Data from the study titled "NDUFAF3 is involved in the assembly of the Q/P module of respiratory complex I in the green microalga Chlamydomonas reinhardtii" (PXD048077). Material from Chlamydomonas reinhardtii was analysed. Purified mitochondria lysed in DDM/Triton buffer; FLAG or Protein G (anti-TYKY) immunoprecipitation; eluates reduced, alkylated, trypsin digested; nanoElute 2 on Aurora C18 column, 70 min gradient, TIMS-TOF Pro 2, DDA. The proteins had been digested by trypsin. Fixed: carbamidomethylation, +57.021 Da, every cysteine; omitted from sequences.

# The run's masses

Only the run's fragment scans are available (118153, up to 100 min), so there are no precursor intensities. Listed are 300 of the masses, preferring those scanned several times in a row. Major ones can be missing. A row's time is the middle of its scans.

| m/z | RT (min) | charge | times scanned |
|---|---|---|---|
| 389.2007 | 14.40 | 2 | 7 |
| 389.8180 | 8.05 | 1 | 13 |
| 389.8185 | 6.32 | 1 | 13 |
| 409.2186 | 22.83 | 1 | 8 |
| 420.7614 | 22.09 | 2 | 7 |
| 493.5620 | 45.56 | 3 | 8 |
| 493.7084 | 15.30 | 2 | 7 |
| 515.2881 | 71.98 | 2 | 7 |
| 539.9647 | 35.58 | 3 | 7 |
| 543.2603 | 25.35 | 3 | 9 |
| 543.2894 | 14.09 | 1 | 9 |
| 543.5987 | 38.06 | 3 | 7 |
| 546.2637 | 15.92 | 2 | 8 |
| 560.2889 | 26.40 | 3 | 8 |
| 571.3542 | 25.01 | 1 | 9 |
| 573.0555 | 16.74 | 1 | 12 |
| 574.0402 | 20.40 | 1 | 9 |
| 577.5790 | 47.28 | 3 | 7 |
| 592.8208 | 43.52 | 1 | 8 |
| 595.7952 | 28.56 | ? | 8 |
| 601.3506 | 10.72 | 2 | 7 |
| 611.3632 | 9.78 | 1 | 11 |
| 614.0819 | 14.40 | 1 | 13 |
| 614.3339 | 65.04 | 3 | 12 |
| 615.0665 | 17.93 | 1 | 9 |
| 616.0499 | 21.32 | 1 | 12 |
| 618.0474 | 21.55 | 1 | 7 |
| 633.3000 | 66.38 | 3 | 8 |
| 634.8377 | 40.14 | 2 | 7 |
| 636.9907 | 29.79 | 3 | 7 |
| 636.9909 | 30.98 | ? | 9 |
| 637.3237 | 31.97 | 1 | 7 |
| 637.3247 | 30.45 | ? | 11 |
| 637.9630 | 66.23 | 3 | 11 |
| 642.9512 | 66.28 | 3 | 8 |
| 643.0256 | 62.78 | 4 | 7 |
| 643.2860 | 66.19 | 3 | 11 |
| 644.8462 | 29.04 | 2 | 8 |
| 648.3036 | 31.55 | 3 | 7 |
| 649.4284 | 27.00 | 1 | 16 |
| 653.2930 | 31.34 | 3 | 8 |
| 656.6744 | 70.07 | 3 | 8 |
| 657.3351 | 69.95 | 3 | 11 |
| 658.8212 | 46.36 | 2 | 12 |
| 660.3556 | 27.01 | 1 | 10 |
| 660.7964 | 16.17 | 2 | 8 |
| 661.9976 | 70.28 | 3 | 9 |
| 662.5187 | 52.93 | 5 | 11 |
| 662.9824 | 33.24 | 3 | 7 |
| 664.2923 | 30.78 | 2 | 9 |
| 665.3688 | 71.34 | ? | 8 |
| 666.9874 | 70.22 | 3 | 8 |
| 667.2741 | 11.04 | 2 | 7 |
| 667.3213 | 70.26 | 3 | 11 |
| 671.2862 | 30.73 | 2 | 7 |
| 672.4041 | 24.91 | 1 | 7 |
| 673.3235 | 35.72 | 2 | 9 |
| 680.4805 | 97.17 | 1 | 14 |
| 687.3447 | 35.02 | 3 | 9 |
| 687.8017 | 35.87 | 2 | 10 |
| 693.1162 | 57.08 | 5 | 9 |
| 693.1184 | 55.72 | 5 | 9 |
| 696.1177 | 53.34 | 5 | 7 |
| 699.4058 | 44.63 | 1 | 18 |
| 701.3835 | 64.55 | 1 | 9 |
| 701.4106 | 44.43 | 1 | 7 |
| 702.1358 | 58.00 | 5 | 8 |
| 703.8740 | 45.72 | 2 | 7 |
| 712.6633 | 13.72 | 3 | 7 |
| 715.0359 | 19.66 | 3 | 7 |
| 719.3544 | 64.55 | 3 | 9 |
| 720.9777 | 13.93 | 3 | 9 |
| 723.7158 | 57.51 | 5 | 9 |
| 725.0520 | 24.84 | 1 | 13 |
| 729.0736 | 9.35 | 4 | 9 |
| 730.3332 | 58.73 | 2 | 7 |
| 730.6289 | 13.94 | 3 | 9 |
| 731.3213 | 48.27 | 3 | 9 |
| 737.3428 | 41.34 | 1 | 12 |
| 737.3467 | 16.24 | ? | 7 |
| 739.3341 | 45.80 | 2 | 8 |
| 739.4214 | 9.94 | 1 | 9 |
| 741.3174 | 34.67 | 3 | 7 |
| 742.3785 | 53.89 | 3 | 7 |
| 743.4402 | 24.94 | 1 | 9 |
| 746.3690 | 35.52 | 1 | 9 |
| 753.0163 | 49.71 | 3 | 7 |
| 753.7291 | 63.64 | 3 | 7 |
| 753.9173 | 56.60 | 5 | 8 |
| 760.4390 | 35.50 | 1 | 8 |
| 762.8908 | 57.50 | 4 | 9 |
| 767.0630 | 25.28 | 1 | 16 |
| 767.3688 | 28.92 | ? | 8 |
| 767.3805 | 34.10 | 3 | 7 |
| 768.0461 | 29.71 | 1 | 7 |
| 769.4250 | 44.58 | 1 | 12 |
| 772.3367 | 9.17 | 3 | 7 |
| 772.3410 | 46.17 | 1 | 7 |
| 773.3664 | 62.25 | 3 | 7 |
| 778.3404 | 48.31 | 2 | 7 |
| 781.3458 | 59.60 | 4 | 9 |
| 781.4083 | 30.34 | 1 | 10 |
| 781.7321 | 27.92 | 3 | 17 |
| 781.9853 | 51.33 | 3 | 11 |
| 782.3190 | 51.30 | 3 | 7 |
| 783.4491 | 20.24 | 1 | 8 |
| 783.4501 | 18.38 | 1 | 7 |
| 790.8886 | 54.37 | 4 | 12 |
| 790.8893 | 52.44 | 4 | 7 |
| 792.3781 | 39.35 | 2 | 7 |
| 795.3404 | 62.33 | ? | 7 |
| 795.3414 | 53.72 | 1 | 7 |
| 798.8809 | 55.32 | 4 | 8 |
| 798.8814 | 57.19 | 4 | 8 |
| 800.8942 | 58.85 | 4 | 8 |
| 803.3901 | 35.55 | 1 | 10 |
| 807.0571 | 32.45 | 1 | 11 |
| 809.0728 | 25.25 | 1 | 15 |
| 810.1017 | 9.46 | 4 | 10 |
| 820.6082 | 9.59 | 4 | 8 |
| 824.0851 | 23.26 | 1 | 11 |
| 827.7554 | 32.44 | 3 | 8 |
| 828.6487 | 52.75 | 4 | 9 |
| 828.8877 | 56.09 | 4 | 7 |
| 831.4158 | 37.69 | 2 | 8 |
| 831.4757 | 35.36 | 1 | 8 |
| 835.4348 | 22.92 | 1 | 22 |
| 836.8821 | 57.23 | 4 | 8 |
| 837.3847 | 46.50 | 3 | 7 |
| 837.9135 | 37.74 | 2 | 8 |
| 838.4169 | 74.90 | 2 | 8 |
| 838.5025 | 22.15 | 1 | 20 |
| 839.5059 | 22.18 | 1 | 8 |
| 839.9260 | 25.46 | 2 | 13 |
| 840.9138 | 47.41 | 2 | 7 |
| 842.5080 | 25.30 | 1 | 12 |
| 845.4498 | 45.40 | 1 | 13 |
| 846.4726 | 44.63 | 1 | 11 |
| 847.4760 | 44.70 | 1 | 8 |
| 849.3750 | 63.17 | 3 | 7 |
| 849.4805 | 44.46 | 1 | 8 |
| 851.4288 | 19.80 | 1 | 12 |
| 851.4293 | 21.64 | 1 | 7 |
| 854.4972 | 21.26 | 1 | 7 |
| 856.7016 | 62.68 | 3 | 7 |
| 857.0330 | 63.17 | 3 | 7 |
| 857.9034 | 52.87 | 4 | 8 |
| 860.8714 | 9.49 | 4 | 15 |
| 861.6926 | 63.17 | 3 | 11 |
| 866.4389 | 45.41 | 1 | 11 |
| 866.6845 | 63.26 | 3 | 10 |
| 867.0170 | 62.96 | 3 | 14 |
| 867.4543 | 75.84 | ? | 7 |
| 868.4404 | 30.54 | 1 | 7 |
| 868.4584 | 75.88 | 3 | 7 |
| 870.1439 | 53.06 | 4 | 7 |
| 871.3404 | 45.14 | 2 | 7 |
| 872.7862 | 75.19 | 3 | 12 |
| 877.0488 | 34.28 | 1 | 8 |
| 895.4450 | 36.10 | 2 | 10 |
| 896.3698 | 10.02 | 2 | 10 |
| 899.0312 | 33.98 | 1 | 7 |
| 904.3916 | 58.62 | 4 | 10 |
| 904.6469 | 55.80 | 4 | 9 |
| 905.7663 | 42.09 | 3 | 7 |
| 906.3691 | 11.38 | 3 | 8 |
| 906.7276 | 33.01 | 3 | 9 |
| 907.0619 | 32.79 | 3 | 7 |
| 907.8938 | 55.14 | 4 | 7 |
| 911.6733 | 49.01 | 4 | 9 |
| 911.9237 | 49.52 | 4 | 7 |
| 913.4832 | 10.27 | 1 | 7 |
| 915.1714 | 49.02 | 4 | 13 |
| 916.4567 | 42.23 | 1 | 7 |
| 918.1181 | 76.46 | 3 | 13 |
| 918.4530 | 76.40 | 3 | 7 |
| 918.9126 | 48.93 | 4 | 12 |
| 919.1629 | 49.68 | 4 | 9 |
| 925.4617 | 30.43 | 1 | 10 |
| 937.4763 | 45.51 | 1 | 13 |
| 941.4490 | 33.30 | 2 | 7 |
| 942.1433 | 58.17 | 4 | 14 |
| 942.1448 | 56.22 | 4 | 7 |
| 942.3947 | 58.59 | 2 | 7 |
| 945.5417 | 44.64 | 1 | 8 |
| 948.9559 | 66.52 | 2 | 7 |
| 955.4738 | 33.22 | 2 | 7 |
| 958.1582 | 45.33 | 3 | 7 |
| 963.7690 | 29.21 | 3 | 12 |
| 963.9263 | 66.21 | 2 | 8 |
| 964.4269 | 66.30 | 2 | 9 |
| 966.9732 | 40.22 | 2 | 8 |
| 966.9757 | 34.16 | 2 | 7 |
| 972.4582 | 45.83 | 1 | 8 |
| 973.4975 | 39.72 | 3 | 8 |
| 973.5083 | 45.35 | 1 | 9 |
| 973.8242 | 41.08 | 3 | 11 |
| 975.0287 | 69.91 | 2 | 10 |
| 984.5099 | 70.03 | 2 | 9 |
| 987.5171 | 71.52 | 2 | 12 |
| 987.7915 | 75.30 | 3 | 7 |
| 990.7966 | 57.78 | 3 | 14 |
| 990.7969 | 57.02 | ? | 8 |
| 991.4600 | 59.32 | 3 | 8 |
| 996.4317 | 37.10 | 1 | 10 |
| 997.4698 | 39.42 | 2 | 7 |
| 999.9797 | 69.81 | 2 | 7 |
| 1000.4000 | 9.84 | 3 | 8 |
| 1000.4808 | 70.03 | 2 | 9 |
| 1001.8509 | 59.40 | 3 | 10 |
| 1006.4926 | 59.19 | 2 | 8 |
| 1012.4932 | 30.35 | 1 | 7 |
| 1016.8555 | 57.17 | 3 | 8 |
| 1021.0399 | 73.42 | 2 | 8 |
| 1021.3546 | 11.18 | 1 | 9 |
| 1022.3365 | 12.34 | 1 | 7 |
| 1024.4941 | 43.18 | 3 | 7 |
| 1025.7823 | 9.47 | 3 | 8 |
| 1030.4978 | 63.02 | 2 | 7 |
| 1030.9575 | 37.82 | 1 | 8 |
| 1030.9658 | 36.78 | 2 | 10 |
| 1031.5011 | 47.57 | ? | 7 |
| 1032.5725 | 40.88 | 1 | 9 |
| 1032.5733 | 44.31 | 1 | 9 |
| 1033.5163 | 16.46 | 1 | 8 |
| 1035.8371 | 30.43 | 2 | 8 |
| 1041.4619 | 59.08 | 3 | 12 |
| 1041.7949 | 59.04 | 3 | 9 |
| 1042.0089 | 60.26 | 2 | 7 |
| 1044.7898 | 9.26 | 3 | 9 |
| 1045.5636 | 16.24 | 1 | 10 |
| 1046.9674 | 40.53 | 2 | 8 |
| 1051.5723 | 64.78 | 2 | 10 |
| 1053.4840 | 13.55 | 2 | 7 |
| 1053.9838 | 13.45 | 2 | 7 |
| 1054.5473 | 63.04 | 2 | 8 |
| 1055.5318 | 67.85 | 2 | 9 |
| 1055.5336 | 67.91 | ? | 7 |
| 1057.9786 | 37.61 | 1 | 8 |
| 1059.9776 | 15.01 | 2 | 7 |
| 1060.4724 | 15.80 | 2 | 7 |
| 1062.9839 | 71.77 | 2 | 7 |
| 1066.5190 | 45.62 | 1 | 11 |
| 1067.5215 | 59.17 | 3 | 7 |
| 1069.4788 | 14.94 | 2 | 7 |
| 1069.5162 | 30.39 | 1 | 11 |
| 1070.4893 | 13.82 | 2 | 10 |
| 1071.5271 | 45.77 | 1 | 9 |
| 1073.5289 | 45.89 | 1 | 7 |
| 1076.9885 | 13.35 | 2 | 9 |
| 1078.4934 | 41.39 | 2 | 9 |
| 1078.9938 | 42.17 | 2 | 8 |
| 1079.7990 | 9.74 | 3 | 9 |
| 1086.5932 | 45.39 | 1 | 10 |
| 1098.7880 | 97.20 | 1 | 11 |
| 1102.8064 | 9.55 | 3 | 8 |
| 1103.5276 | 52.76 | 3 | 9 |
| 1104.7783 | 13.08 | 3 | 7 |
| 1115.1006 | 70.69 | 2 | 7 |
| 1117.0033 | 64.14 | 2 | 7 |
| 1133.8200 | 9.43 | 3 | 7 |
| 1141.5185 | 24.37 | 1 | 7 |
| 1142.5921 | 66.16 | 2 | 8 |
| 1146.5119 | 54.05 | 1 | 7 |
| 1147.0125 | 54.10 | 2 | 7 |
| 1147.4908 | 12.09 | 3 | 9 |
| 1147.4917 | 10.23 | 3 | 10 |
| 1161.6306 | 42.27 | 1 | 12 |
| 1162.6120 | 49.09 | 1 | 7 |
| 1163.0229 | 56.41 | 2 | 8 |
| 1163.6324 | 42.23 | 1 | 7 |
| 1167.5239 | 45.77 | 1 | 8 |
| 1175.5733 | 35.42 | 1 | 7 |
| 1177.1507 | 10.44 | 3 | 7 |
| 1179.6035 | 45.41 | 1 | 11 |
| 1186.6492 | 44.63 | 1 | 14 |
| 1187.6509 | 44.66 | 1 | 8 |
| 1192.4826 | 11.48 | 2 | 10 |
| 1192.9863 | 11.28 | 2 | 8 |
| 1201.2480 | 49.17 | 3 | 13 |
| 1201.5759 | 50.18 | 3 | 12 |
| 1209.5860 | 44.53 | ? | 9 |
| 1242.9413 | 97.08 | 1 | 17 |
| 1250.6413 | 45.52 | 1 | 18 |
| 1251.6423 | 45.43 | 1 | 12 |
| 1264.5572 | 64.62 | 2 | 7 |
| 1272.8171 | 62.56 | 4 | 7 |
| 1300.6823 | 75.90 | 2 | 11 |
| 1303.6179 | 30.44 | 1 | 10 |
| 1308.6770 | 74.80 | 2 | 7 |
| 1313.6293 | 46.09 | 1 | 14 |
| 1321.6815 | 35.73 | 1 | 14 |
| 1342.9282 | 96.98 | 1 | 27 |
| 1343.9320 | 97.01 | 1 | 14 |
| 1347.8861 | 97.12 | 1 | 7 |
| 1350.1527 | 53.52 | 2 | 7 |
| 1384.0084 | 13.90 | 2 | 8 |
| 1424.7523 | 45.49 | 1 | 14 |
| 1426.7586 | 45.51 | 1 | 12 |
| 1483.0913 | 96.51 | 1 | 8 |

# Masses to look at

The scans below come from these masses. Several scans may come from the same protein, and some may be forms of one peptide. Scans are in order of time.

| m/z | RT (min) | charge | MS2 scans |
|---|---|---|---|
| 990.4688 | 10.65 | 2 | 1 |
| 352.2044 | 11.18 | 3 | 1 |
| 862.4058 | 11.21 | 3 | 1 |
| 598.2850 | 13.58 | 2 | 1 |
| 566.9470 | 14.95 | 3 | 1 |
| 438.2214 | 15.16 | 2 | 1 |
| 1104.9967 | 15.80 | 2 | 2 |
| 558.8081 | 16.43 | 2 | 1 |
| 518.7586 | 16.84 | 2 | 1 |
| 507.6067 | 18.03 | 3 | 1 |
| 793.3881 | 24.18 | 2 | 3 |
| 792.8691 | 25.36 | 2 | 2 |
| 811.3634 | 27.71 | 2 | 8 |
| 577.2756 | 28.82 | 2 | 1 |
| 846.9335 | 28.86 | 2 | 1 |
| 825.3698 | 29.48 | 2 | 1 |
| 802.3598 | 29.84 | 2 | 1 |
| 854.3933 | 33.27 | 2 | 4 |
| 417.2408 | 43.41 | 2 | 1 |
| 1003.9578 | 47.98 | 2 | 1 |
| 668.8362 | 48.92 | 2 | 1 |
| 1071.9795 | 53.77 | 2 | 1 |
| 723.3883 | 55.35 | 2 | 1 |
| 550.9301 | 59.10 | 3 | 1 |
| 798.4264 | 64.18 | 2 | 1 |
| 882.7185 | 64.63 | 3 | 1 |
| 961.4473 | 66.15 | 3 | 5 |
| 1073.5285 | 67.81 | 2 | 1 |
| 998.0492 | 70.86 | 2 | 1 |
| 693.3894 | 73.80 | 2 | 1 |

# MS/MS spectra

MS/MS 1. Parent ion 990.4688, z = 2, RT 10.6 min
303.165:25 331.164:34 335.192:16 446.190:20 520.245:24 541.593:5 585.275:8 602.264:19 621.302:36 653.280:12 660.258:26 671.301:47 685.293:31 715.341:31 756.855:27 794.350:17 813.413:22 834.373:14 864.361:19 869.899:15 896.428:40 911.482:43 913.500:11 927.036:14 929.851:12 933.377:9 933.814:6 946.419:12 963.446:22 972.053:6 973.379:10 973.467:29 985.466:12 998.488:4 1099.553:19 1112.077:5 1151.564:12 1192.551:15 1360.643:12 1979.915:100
Best match: TSAATTSSSSTSSTSTSISTK 90%
Protein: type II protein arginine methyltransferase (CHLRE_02g096400v5, A0A2K3E1Z0)
Peak annotations:
303.165  a4
331.164  b4
335.192  y3
585.275  y12-NH3++
715.341  y15-H2O++
794.350  b9
896.428  y19++
911.482  y9
998.488  y10
1099.553  y11
1360.643  y14
1979.915  parent

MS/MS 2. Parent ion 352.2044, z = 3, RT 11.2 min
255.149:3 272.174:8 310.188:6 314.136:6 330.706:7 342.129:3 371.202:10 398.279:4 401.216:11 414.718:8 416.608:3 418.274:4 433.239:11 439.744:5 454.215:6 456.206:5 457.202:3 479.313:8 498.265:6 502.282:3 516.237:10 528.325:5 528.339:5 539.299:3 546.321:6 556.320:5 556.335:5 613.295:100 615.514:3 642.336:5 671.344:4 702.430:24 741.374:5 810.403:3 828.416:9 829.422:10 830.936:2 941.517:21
Best match: ILSKPDEPR 99%
Protein: Prohibitin (CHLRE_12g519350v5, A8J633)
Peak annotations:
255.149  y2-NH3
272.174  y2
342.129  PDE internal
371.202  y6++
401.216  y3
414.718  y7++
516.237  y4
613.295  y5
810.403  y7-H2O
828.416  y7
941.517  y8

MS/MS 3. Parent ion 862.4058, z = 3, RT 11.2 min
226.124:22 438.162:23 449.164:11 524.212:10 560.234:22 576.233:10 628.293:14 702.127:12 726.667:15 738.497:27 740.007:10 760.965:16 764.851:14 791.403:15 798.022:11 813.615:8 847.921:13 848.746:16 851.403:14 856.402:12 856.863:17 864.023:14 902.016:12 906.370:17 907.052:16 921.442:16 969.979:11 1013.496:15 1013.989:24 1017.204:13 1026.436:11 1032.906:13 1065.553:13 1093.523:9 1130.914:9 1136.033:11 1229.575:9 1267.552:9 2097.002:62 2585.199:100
Best match: GAADSSASSSATAAEQQQQQHQQLR 60%
Protein: Uncharacterized protein (CHLRE_03g148150v5, A0A2K3DVI1), if the peptide is right
Peak annotations:
560.234  b7
856.402  parent-H2O+++
969.979  y17++
1013.496  y18++
1013.989  y18++ isotope
1065.553  y8
1136.033  y21++
2097.002  y19
2585.199  parent

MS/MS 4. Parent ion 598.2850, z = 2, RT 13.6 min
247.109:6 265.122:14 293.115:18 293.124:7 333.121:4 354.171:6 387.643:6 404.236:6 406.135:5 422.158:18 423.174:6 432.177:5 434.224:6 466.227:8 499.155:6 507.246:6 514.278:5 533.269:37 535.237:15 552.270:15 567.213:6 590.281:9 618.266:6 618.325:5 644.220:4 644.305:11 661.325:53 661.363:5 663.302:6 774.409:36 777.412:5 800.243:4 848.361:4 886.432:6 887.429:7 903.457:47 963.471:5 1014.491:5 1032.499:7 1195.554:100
Best match: YEELQQ(deam)TAGR 90%
Peak annotations:
265.122  a2
293.115  b2
422.158  b3
507.246  a4
533.269  y5
535.237  b4
644.305  y6-NH3
661.325  y6
663.302  b5
774.409  y7
886.432  y8-NH3
887.429  y8-NH3 isotope
903.457  y8
1014.491  y9-H2O
1032.499  y9

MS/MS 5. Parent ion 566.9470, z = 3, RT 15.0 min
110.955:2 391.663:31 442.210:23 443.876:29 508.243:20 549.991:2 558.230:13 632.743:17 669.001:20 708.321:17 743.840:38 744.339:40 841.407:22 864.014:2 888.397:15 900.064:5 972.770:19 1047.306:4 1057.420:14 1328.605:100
Best match: IVASPSESSSHWQQR 90%
Protein: Sulfite oxidase (CHLRE_04g217929v5, A8JEP4)
Peak annotations:
508.243  y8++
708.321  y12++
743.840  y13++
744.339  y13++ isotope
841.407  y6
1328.605  y11

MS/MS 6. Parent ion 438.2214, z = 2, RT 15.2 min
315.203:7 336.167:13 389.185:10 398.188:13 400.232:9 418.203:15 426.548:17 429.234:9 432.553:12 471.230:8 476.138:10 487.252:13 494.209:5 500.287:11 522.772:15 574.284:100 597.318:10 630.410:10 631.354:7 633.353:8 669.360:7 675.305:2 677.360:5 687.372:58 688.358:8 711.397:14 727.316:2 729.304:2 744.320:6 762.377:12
Best match: GMLSGDPAK 99%
Protein: Radial spoke head protein 9 homolog (RSP9, Q27YU5)
Peak annotations:
315.203  y3
389.185  b4
487.252  y5
574.284  y6
669.360  y7-H2O
687.372  y7

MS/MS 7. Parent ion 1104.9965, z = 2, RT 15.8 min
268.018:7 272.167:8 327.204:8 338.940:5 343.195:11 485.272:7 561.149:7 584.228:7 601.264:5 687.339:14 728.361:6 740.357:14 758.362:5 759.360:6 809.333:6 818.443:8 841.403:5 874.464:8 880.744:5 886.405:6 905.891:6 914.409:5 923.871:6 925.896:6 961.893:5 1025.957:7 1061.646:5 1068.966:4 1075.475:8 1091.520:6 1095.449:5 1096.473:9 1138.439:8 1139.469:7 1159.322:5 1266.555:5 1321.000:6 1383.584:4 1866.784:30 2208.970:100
Best match: SALAAAN(deam)SAQGQGDEYDQAANR 75%
Protein: ATP synthase F1 complex delta/epsilon subunit N-terminal domain-containing protein (CHLRE_11g467707v5, A8J9X1), if the peptide is right
Peak annotations:
327.204  ALAA internal
343.195  b4
485.272  b6
687.339  b8
740.357  b9-H2O
758.362  b9
1025.957  y20++
1096.473  parent-NH3++
1266.555  y11
1866.784  y18
2208.970  parent

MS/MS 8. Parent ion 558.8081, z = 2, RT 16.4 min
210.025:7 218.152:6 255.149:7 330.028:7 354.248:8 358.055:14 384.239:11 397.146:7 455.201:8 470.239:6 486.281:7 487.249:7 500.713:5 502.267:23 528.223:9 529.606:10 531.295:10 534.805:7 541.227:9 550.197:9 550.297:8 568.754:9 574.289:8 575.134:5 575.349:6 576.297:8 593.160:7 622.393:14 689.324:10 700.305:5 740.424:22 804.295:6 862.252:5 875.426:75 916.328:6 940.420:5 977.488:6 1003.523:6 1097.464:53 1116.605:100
Best match: IKGMLSGDPAK 99%
Protein: Radial spoke head protein 9 homolog (RSP9, Q27YU5)
Peak annotations:
218.152  y2
487.249  y5
502.267  y10++
550.297  parent-NH3++
574.289  y6
875.426  y9
1003.523  y10
1116.605  parent

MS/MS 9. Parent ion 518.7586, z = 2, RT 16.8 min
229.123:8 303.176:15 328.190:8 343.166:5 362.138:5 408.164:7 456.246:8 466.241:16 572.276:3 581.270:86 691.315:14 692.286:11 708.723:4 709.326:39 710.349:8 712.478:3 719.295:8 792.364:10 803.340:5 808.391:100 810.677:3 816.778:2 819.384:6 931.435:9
Best match: DIVQDYQR 99%
Protein: Mitochondrial NADH:ubiquinone oxidoreductase 19 kDa subunit (CHLRE_02g100200v5, Q6QAY1)
Peak annotations:
303.176  y2
328.190  b3
456.246  b4
466.241  y3
581.270  y4
691.315  y5-H2O
692.286  y5-NH3
709.326  y5
808.391  y6

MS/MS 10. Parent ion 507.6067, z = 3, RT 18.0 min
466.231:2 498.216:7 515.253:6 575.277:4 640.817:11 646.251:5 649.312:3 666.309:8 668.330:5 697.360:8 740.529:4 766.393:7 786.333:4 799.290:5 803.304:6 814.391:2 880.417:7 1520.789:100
Best match: KIEAAKDVAETMSK 60%
Protein: Prohibitin (CHLRE_12g519350v5, A8J633), if the peptide is right
Peak annotations:
466.231  y4
666.309  y6
880.417  y8
1520.789  parent

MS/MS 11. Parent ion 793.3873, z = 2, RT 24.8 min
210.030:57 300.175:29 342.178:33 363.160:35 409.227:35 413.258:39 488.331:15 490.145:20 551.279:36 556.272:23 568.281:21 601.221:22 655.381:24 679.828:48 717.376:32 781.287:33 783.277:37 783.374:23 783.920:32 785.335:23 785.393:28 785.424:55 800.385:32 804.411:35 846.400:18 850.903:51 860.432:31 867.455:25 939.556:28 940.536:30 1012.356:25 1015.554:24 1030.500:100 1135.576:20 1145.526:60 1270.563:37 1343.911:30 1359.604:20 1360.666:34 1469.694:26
Best match: VQNVDPESDDGLAVK 90%
Protein: Mitochondrial NADH:ubiquinone oxidoreductase 19 kDa subunit (CHLRE_02g100200v5, Q6QAY1)
Peak annotations:
342.178  b3
556.272  b5
679.828  y13++
717.376  y7
804.411  y8
1030.500  y10
1145.526  y11
1469.694  y14-NH3

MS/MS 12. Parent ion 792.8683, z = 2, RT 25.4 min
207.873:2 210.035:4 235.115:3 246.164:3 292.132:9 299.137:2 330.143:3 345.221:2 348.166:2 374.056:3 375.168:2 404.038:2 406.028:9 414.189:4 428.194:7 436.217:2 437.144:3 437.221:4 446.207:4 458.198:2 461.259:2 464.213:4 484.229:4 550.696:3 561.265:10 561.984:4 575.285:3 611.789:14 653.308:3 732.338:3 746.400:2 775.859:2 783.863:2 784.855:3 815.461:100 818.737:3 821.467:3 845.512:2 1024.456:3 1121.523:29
Best match: SFGATPYESNADVAR 90%
Protein: Pyrroline-5-carboxylate reductase (CHLRE_03g154550v5, A8J7M2)
Peak annotations:
292.132  b3
345.221  y3
436.217  a5
446.207  b5-H2O
464.213  b5
561.265  b6
611.789  y11++
783.863  parent-H2O++
1024.456  y9
1121.523  y10

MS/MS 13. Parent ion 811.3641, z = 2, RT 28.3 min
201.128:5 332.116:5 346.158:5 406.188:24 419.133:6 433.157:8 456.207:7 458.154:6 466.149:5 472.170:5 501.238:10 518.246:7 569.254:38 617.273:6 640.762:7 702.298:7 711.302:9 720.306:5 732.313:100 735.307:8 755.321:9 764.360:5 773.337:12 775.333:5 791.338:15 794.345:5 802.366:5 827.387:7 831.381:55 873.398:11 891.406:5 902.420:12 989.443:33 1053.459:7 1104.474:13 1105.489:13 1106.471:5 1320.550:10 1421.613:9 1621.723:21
Best match: SLTSEDSAVYYCAR 99%
Peak annotations:
406.188  y3
433.157  TSED internal
518.246  b5
569.254  y4
617.273  y10++
702.298  b7-H2O
711.302  y12++
720.306  b7
732.313  y5
773.337  b8-H2O
791.338  b8
802.366  parent-H2O++
831.381  y6
902.420  y7
989.443  y8
1053.459  b10
1104.474  y9
1320.550  y11
1421.613  y12
1621.723  parent

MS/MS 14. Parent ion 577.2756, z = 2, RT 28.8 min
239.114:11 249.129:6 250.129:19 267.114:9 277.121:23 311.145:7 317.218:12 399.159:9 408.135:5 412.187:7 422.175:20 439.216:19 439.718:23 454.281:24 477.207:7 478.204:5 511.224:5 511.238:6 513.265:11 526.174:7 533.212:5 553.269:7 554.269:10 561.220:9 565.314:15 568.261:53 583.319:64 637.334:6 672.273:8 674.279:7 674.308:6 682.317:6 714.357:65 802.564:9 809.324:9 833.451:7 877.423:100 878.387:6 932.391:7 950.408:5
Best match: EFYMEHIGK 99%
Protein: Cytochrome c oxidase subunit 3 (cox3, Q9FV97)
Peak annotations:
277.121  b2
317.218  y3
412.187  a3
422.175  b3-H2O
439.216  y7++
454.281  y4
565.314  y5-H2O
568.261  parent-H2O++
583.319  y5
714.357  y6
877.423  y7
932.391  b7-H2O
950.408  b7

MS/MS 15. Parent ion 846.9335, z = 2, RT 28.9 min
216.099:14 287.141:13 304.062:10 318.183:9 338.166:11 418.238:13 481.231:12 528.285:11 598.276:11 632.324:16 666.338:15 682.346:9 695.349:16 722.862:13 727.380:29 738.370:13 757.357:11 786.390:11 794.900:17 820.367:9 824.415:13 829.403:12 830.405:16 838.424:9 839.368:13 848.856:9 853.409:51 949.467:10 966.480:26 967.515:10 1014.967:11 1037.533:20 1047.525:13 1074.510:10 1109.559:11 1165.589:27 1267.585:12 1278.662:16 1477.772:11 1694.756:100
Best match: SQAQLQALDTQYQAK 99%
Protein: Uncharacterized protein (CHLRE_04g217914v5, A0A2K3DTF4)
Peak annotations:
216.099  b2
528.285  b5
695.349  y12-NH3++
727.380  b7
738.370  y6
794.900  y14-NH3++
838.424  parent-NH3++
853.409  y7
949.467  y8-NH3
966.480  y8
1037.533  y9
1165.589  y10
1278.662  y11
1477.772  y13

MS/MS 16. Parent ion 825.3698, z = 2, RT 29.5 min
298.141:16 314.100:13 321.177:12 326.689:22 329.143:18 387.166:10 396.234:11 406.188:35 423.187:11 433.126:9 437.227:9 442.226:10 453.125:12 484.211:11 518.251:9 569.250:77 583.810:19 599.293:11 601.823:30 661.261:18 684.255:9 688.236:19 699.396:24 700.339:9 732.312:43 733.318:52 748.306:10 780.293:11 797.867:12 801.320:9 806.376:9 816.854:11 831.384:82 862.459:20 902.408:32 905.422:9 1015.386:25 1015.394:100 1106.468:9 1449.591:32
Best match: SLT(fo)SEDSAVYYCAR 35%; alternatively SLTS(fo)EDSAVYYCAR 30%; alternatively SLTSEDS(fo)AVYYCAR 15%
Peak annotations for the first candidate:
406.188  y3
569.250  y4
661.261  b6
732.312  y5
748.306  b7
801.320  b8-H2O
816.854  parent-NH3++
831.384  y6
902.408  y7
1449.591  y12

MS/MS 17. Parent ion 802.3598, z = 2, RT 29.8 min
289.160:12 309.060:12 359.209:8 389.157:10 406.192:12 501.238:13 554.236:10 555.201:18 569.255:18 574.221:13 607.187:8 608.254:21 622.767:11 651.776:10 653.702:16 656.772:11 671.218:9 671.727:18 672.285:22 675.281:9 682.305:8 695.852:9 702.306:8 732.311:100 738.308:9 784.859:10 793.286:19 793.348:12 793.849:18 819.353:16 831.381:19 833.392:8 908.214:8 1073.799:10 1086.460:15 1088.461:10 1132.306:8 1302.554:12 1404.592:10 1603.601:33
Against scan 13, the neutral mass is about 18.01 Da lighter. The peaks in common include that scan's y3, y4, y5 and y6. Shifted by that mass, divided by the ion's charge: that scan's b7 to 702.306, y9 to 1086.460, y10++ to 608.254, y11 to 1302.554.
Best match: SLTSED(-h2o)SAVYYCAR 55%; alternatively SLTSEDS(-h2o)AVYYCAR 30%
Peak annotations for the first candidate:
389.157  y3-NH3
406.192  y3
569.255  y4
608.254  y10++
651.776  y11++
702.306  b7
732.311  y5
793.348  parent-H2O++
793.849  parent-NH3++
831.381  y6
1086.460  y9
1302.554  y11

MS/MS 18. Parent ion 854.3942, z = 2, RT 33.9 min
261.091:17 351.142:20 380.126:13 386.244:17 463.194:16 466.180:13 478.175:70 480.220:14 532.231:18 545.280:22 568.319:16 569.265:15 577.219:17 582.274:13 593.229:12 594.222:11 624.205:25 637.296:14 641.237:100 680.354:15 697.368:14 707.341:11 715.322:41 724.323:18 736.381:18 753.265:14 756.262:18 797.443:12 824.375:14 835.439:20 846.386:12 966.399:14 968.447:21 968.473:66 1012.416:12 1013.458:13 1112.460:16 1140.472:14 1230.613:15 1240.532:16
Best match: no peptide assigned

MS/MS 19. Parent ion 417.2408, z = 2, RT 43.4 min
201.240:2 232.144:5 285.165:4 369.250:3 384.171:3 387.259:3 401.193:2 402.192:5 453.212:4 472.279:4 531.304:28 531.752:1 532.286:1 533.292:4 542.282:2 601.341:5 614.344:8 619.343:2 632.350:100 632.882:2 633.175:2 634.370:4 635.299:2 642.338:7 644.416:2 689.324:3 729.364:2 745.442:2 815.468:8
Best match: SLTLWGR isolated at M+1 98%
Protein: Radial spoke head protein 9 homolog (RSP9, Q27YU5)
Peak annotations:
232.144  y2
401.193  y3-NH3
531.304  y4
601.341  b5
614.344  y5-H2O
632.350  y5
745.442  y6

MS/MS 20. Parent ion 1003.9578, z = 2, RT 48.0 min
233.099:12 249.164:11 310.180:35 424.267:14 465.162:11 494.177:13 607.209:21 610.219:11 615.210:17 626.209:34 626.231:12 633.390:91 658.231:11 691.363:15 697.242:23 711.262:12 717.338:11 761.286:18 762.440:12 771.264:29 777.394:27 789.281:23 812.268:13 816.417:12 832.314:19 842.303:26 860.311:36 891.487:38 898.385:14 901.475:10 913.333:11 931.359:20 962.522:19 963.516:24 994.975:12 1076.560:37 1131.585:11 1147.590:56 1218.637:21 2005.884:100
Best match: TMYDDYAANAEEPIIYK 99%
Protein: Mitochondrial NADH:ubiquinone oxidoreductase 16 kDa subunit (CHLRE_08g378050v5, Q6QAY0)
Peak annotations:
233.099  b2
310.180  y2
465.162  DDYA internal
626.209  b5
633.390  y5
691.363  y12++
761.286  a6
762.440  y6
771.264  b6-H2O
789.281  b6
832.314  a7
842.303  b7-H2O
860.311  b7
891.487  y7
913.333  b8-H2O
931.359  b8
962.522  y8
1076.560  y9
1147.590  y10
1218.637  y11

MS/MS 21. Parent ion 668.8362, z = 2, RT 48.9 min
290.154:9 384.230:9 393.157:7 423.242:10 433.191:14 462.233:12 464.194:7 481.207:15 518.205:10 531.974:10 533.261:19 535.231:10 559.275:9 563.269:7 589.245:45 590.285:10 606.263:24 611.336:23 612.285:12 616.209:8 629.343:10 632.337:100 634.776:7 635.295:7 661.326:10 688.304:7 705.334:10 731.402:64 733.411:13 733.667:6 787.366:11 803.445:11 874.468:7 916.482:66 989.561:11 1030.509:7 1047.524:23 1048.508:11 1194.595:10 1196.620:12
Best match: AAFMNAVVAATDR 99%
Protein: Pyrroline-5-carboxylate reductase (CHLRE_03g154550v5, A8J7M2)
Peak annotations:
290.154  b3
393.157  FMN internal
462.233  y4
464.194  AFMN internal
518.205  b5-NH3
533.261  y5
535.231  b5
589.245  b6-NH3
606.263  b6
632.337  y6
688.304  b7-NH3
705.334  b7
731.402  y7
787.366  b8-NH3
916.482  y9
1030.509  b11-NH3
1047.524  b11
1194.595  y11

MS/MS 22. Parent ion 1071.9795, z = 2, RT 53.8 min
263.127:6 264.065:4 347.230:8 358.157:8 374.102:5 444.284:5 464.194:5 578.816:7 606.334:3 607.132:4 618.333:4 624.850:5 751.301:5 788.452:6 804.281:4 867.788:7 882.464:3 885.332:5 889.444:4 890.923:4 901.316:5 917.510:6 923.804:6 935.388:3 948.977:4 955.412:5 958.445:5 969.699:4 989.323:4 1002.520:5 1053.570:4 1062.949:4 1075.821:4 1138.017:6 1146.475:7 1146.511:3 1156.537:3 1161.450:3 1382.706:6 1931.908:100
Best match: none found

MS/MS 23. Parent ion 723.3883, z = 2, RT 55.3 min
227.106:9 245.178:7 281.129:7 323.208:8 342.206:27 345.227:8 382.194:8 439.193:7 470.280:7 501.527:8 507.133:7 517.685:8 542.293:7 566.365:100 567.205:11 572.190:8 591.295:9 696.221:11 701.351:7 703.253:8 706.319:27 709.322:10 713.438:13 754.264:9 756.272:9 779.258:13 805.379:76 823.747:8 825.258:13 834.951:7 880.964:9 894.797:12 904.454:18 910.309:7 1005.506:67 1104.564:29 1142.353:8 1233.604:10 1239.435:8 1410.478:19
Best match: LVEVTVVDMN(deam)GIR 95%
Protein: Mitochondrial NADH:ubiquinone oxidoreductase 19 kDa subunit (CHLRE_02g100200v5, Q6QAY1)
Peak annotations:
342.206  b3
345.227  y3
591.295  y5
706.319  y6
805.379  y7
904.454  y8
1005.506  y9
1104.564  y10
1233.604  y11

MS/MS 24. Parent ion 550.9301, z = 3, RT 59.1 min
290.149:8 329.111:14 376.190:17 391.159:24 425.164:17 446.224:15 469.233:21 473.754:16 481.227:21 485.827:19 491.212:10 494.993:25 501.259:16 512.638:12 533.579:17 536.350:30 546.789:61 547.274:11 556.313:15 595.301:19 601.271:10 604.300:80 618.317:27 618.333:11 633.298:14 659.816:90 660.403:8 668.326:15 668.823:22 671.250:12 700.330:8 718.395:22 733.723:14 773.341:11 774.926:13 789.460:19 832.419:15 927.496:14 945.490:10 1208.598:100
Best match: EWQDFLDVAEKDR 99%
Protein: Mitochondrial NADH:ubiquinone oxidoreductase 16 kDa subunit (CHLRE_08g378050v5, Q6QAY0)
Peak annotations:
290.149  y2
391.159  QDF internal
491.212  DFLD internal
546.789  y9++
547.274  y4
595.301  y10-H2O++
604.300  y10++
618.317  y5
659.816  y11-NH3++
668.326  y11++
668.823  y11++ isotope
832.419  y7
927.496  y8-H2O
945.490  y8

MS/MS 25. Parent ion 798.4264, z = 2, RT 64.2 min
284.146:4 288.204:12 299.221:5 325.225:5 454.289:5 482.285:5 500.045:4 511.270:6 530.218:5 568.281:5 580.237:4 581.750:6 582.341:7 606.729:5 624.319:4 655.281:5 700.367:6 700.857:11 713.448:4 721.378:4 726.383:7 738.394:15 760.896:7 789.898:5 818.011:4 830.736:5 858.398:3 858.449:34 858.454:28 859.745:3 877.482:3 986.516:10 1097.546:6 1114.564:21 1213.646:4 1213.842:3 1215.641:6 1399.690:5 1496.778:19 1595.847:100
Best match: VPWVQQPNIMDIR 99%
Protein: Prohibitin (CHLRE_12g519350v5, A8J633)
Peak annotations:
288.204  y2
482.285  b4
511.270  PWVQ internal
700.367  y11++
721.378  b6-NH3
738.394  b6
789.898  parent-NH3++
858.449  y7
986.516  y8
1097.546  y9-NH3
1114.564  y9
1213.646  y10
1399.690  y11
1496.778  y12
1595.847  parent

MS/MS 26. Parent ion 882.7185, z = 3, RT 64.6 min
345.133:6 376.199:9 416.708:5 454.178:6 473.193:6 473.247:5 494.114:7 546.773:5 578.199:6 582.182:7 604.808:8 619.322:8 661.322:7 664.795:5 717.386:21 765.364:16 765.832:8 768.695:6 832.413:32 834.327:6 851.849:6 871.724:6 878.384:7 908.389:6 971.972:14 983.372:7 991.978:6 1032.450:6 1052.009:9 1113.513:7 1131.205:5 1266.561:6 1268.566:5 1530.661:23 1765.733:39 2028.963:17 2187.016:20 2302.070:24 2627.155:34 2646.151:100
Best match: NN(deam)DDSASYKEWQDFLDVAEKDR 40%; alternatively NNDDSASYKEWQ(deam)DFLDVAEKDR 25%; alternatively N(deam)NDDSASYKEWQDFLDVAEKDR 10%
Protein: Mitochondrial NADH:ubiquinone oxidoreductase 16 kDa subunit (CHLRE_08g378050v5, Q6QAY0), if the peptide is right
Peak annotations for the first candidate:
416.708  y7++
473.247  y8++
717.386  y6
832.413  y7
1266.561  y21++
2028.963  y16
2187.016  y18
2302.070  y19
2646.151  parent

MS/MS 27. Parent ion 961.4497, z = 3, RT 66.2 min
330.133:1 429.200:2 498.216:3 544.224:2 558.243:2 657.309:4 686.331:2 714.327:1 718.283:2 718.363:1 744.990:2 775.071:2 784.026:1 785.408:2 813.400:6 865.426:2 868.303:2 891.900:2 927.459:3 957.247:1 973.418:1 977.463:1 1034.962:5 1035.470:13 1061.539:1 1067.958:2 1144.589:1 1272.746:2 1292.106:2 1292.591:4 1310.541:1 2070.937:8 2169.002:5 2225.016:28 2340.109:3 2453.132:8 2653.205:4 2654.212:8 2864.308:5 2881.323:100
Best match: VEAEDVGVYYCAN(deam)LQELPYTFGGGTK isolated at M+1 40%; alternatively VEAEDVGVYYCANLQ(deam)ELPYTFGGGTK isolated at M+1 10%
Peak annotations for the first candidate:
429.200  b4
544.224  b5
927.459  y9
2453.132  y22
2653.205  y24
2654.212  y24 isotope
2881.323  parent

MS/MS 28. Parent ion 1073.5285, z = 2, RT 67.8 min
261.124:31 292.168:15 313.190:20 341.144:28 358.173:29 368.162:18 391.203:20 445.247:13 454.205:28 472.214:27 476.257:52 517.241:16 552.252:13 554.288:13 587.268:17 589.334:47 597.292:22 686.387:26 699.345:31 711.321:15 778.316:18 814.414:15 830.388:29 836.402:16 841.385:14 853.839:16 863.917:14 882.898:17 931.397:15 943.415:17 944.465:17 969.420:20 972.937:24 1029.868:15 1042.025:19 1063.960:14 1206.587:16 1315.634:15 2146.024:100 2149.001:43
Best match: NVVYLPNTGNMLMQVNPNQ 99%
Protein: Prohibitin (CHLRE_12g519350v5, A8J633)
Peak annotations:
261.124  y2
313.190  b3
341.144  y3-NH3
358.173  y3
454.205  y4-H2O
472.214  y4
476.257  b4
589.334  b5
686.387  b6
699.345  y6
830.388  y7

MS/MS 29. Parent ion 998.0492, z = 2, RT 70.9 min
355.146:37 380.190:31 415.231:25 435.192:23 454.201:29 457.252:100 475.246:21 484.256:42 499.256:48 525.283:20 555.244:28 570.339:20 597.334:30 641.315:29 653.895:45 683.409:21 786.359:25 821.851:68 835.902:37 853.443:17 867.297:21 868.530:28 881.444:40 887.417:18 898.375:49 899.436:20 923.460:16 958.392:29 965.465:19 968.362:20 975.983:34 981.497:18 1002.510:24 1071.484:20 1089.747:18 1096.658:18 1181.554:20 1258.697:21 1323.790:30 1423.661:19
Best match: EIDTGGVNLTQLALLPNAR 90%
Protein: Uncharacterized protein (CHLRE_04g217914v5, A0A2K3DTF4)
Peak annotations:
457.252  y4
555.244  b6-H2O
570.339  y5
683.409  y6
786.359  b8
881.444  b9-H2O
899.436  b9
1096.658  y10
1323.790  y12

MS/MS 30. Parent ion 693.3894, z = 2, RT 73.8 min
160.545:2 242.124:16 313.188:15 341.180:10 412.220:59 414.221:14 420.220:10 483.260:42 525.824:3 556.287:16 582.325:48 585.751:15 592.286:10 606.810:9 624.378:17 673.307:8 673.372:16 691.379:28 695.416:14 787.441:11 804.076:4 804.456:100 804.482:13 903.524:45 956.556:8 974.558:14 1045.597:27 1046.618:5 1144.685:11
Best match: (ac)-AQVAAVIVATSTGR 99%
Protein: Uncharacterized protein (CHLRE_12g485000v5, A8JHR6)
Peak annotations:
313.188  a3
341.180  b3
412.220  b4
420.220  y4
483.260  b5
582.325  b6
673.372  y7-H2O
691.379  y7
695.416  b7
787.441  y8-NH3
804.456  y8
903.524  y9
956.556  y10-H2O
974.558  y10
1045.597  y11
1144.685  y12

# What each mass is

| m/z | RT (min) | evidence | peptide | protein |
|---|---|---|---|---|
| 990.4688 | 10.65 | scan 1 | TSAATTSSSSTSSTSTSISTK | type II protein arginine methyltransferase (A0A2K3E1Z0) |
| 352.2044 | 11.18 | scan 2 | ILSKPDEPR | Prohibitin (A8J633) |
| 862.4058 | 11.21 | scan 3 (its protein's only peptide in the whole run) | GAADSSASSSATAAEQQQQQHQQLR (uncertain) | Uncharacterized protein (A0A2K3DVI1), if the peptide is right (rests on one peptide) |
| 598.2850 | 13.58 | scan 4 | YEELQQ(deam)TAGR | - |
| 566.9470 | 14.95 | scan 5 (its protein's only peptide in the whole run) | IVASPSESSSHWQQR | Sulfite oxidase (A8JEP4) (rests on one peptide) |
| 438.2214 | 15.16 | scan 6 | GMLSGDPAK | RSP9 |
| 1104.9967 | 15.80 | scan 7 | SALAAAN(deam)SAQGQGDEYDQAANR (uncertain) | ATP synthase F1 complex delta/epsilon subunit N-terminal domain-containing protein (A8J9X1), if the peptide is right |
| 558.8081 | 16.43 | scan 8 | IKGMLSGDPAK | RSP9 |
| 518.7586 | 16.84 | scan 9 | DIVQDYQR | Mitochondrial NADH:ubiquinone oxidoreductase 19 kDa subunit (Q6QAY1) |
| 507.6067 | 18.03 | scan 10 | KIEAAKDVAETMSK (uncertain) | Prohibitin (A8J633), if the peptide is right |
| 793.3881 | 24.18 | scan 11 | VQNVDPESDDGLAVK | Mitochondrial NADH:ubiquinone oxidoreductase 19 kDa subunit (Q6QAY1) |
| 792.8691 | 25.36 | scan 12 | SFGATPYESNADVAR | Pyrroline-5-carboxylate reductase (A8J7M2) |
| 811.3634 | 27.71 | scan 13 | SLTSEDSAVYYCAR | - |
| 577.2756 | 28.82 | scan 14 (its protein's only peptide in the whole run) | EFYMEHIGK | cox3 (rests on one peptide) |
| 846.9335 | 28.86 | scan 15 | SQAQLQALDTQYQAK | Uncharacterized protein (A0A2K3DTF4) |
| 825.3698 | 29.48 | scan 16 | SLT(fo)SEDSAVYYCAR (site uncertain) | - |
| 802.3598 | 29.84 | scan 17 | SLTSED(-h2o)SAVYYCAR (site uncertain) | - |
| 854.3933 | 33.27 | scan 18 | no label | - |
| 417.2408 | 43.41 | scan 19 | SLTLWGR isolated at M+1 | RSP9 |
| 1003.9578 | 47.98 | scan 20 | TMYDDYAANAEEPIIYK | Mitochondrial NADH:ubiquinone oxidoreductase 16 kDa subunit (Q6QAY0) |
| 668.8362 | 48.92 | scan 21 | AAFMNAVVAATDR | Pyrroline-5-carboxylate reductase (A8J7M2) |
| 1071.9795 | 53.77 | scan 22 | no label | - |
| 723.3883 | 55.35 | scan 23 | LVEVTVVDMN(deam)GIR | Mitochondrial NADH:ubiquinone oxidoreductase 19 kDa subunit (Q6QAY1) |
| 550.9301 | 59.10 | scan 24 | EWQDFLDVAEKDR | Mitochondrial NADH:ubiquinone oxidoreductase 16 kDa subunit (Q6QAY0) |
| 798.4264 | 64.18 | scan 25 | VPWVQQPNIMDIR | Prohibitin (A8J633) |
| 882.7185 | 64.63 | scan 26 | NN(deam)DDSASYKEWQDFLDVAEKDR (only a guess) | Mitochondrial NADH:ubiquinone oxidoreductase 16 kDa subunit (Q6QAY0), if the peptide is right |
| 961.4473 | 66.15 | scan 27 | VEAEDVGVYYCAN(deam)LQELPYTFGGGTK isolated at M+1 (only a guess) | - |
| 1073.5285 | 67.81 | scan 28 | NVVYLPNTGNMLMQVNPNQ | Prohibitin (A8J633) |
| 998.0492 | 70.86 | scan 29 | EIDTGGVNLTQLALLPNAR | Uncharacterized protein (A0A2K3DTF4) |
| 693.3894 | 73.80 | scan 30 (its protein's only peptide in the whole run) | (ac)-AQVAAVIVATSTGR | Uncharacterized protein (A8JHR6) (rests on one peptide) |

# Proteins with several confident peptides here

- Scans 2, 25 and 28: 3 peptides of Prohibitin (CHLRE_12g519350v5, A8J633). These scans cover residues 66-78, 102-110 and 264-282 of its 282 residues. Scan 10 may belong here too.
- Scans 6, 8 and 19: 3 peptides of Radial spoke head protein 9 homolog (RSP9, Q27YU5). These scans cover residues 45-51 and 108-118 of its 269 residues.
- Scans 9, 11 and 23: 3 peptides of Mitochondrial NADH:ubiquinone oxidoreductase 19 kDa subunit (CHLRE_02g100200v5, Q6QAY1). These scans cover residues 52-64, 115-129 and 134-141 of its 197 residues.
- Scans 12 and 21: 2 peptides of Pyrroline-5-carboxylate reductase (CHLRE_03g154550v5, A8J7M2). These scans cover residues 126-140 and 328-340 of its 347 residues.
- Scans 15 and 29: 2 peptides of Uncharacterized protein (CHLRE_04g217914v5, A0A2K3DTF4). These scans cover residues 547-565 and 731-745 of its 1316 residues.
- Scans 20 and 24: 2 peptides of Mitochondrial NADH:ubiquinone oxidoreductase 16 kDa subunit (CHLRE_08g378050v5, Q6QAY0). These scans cover residues 24-36 and 48-64 of its 130 residues. Scan 26 may belong here too.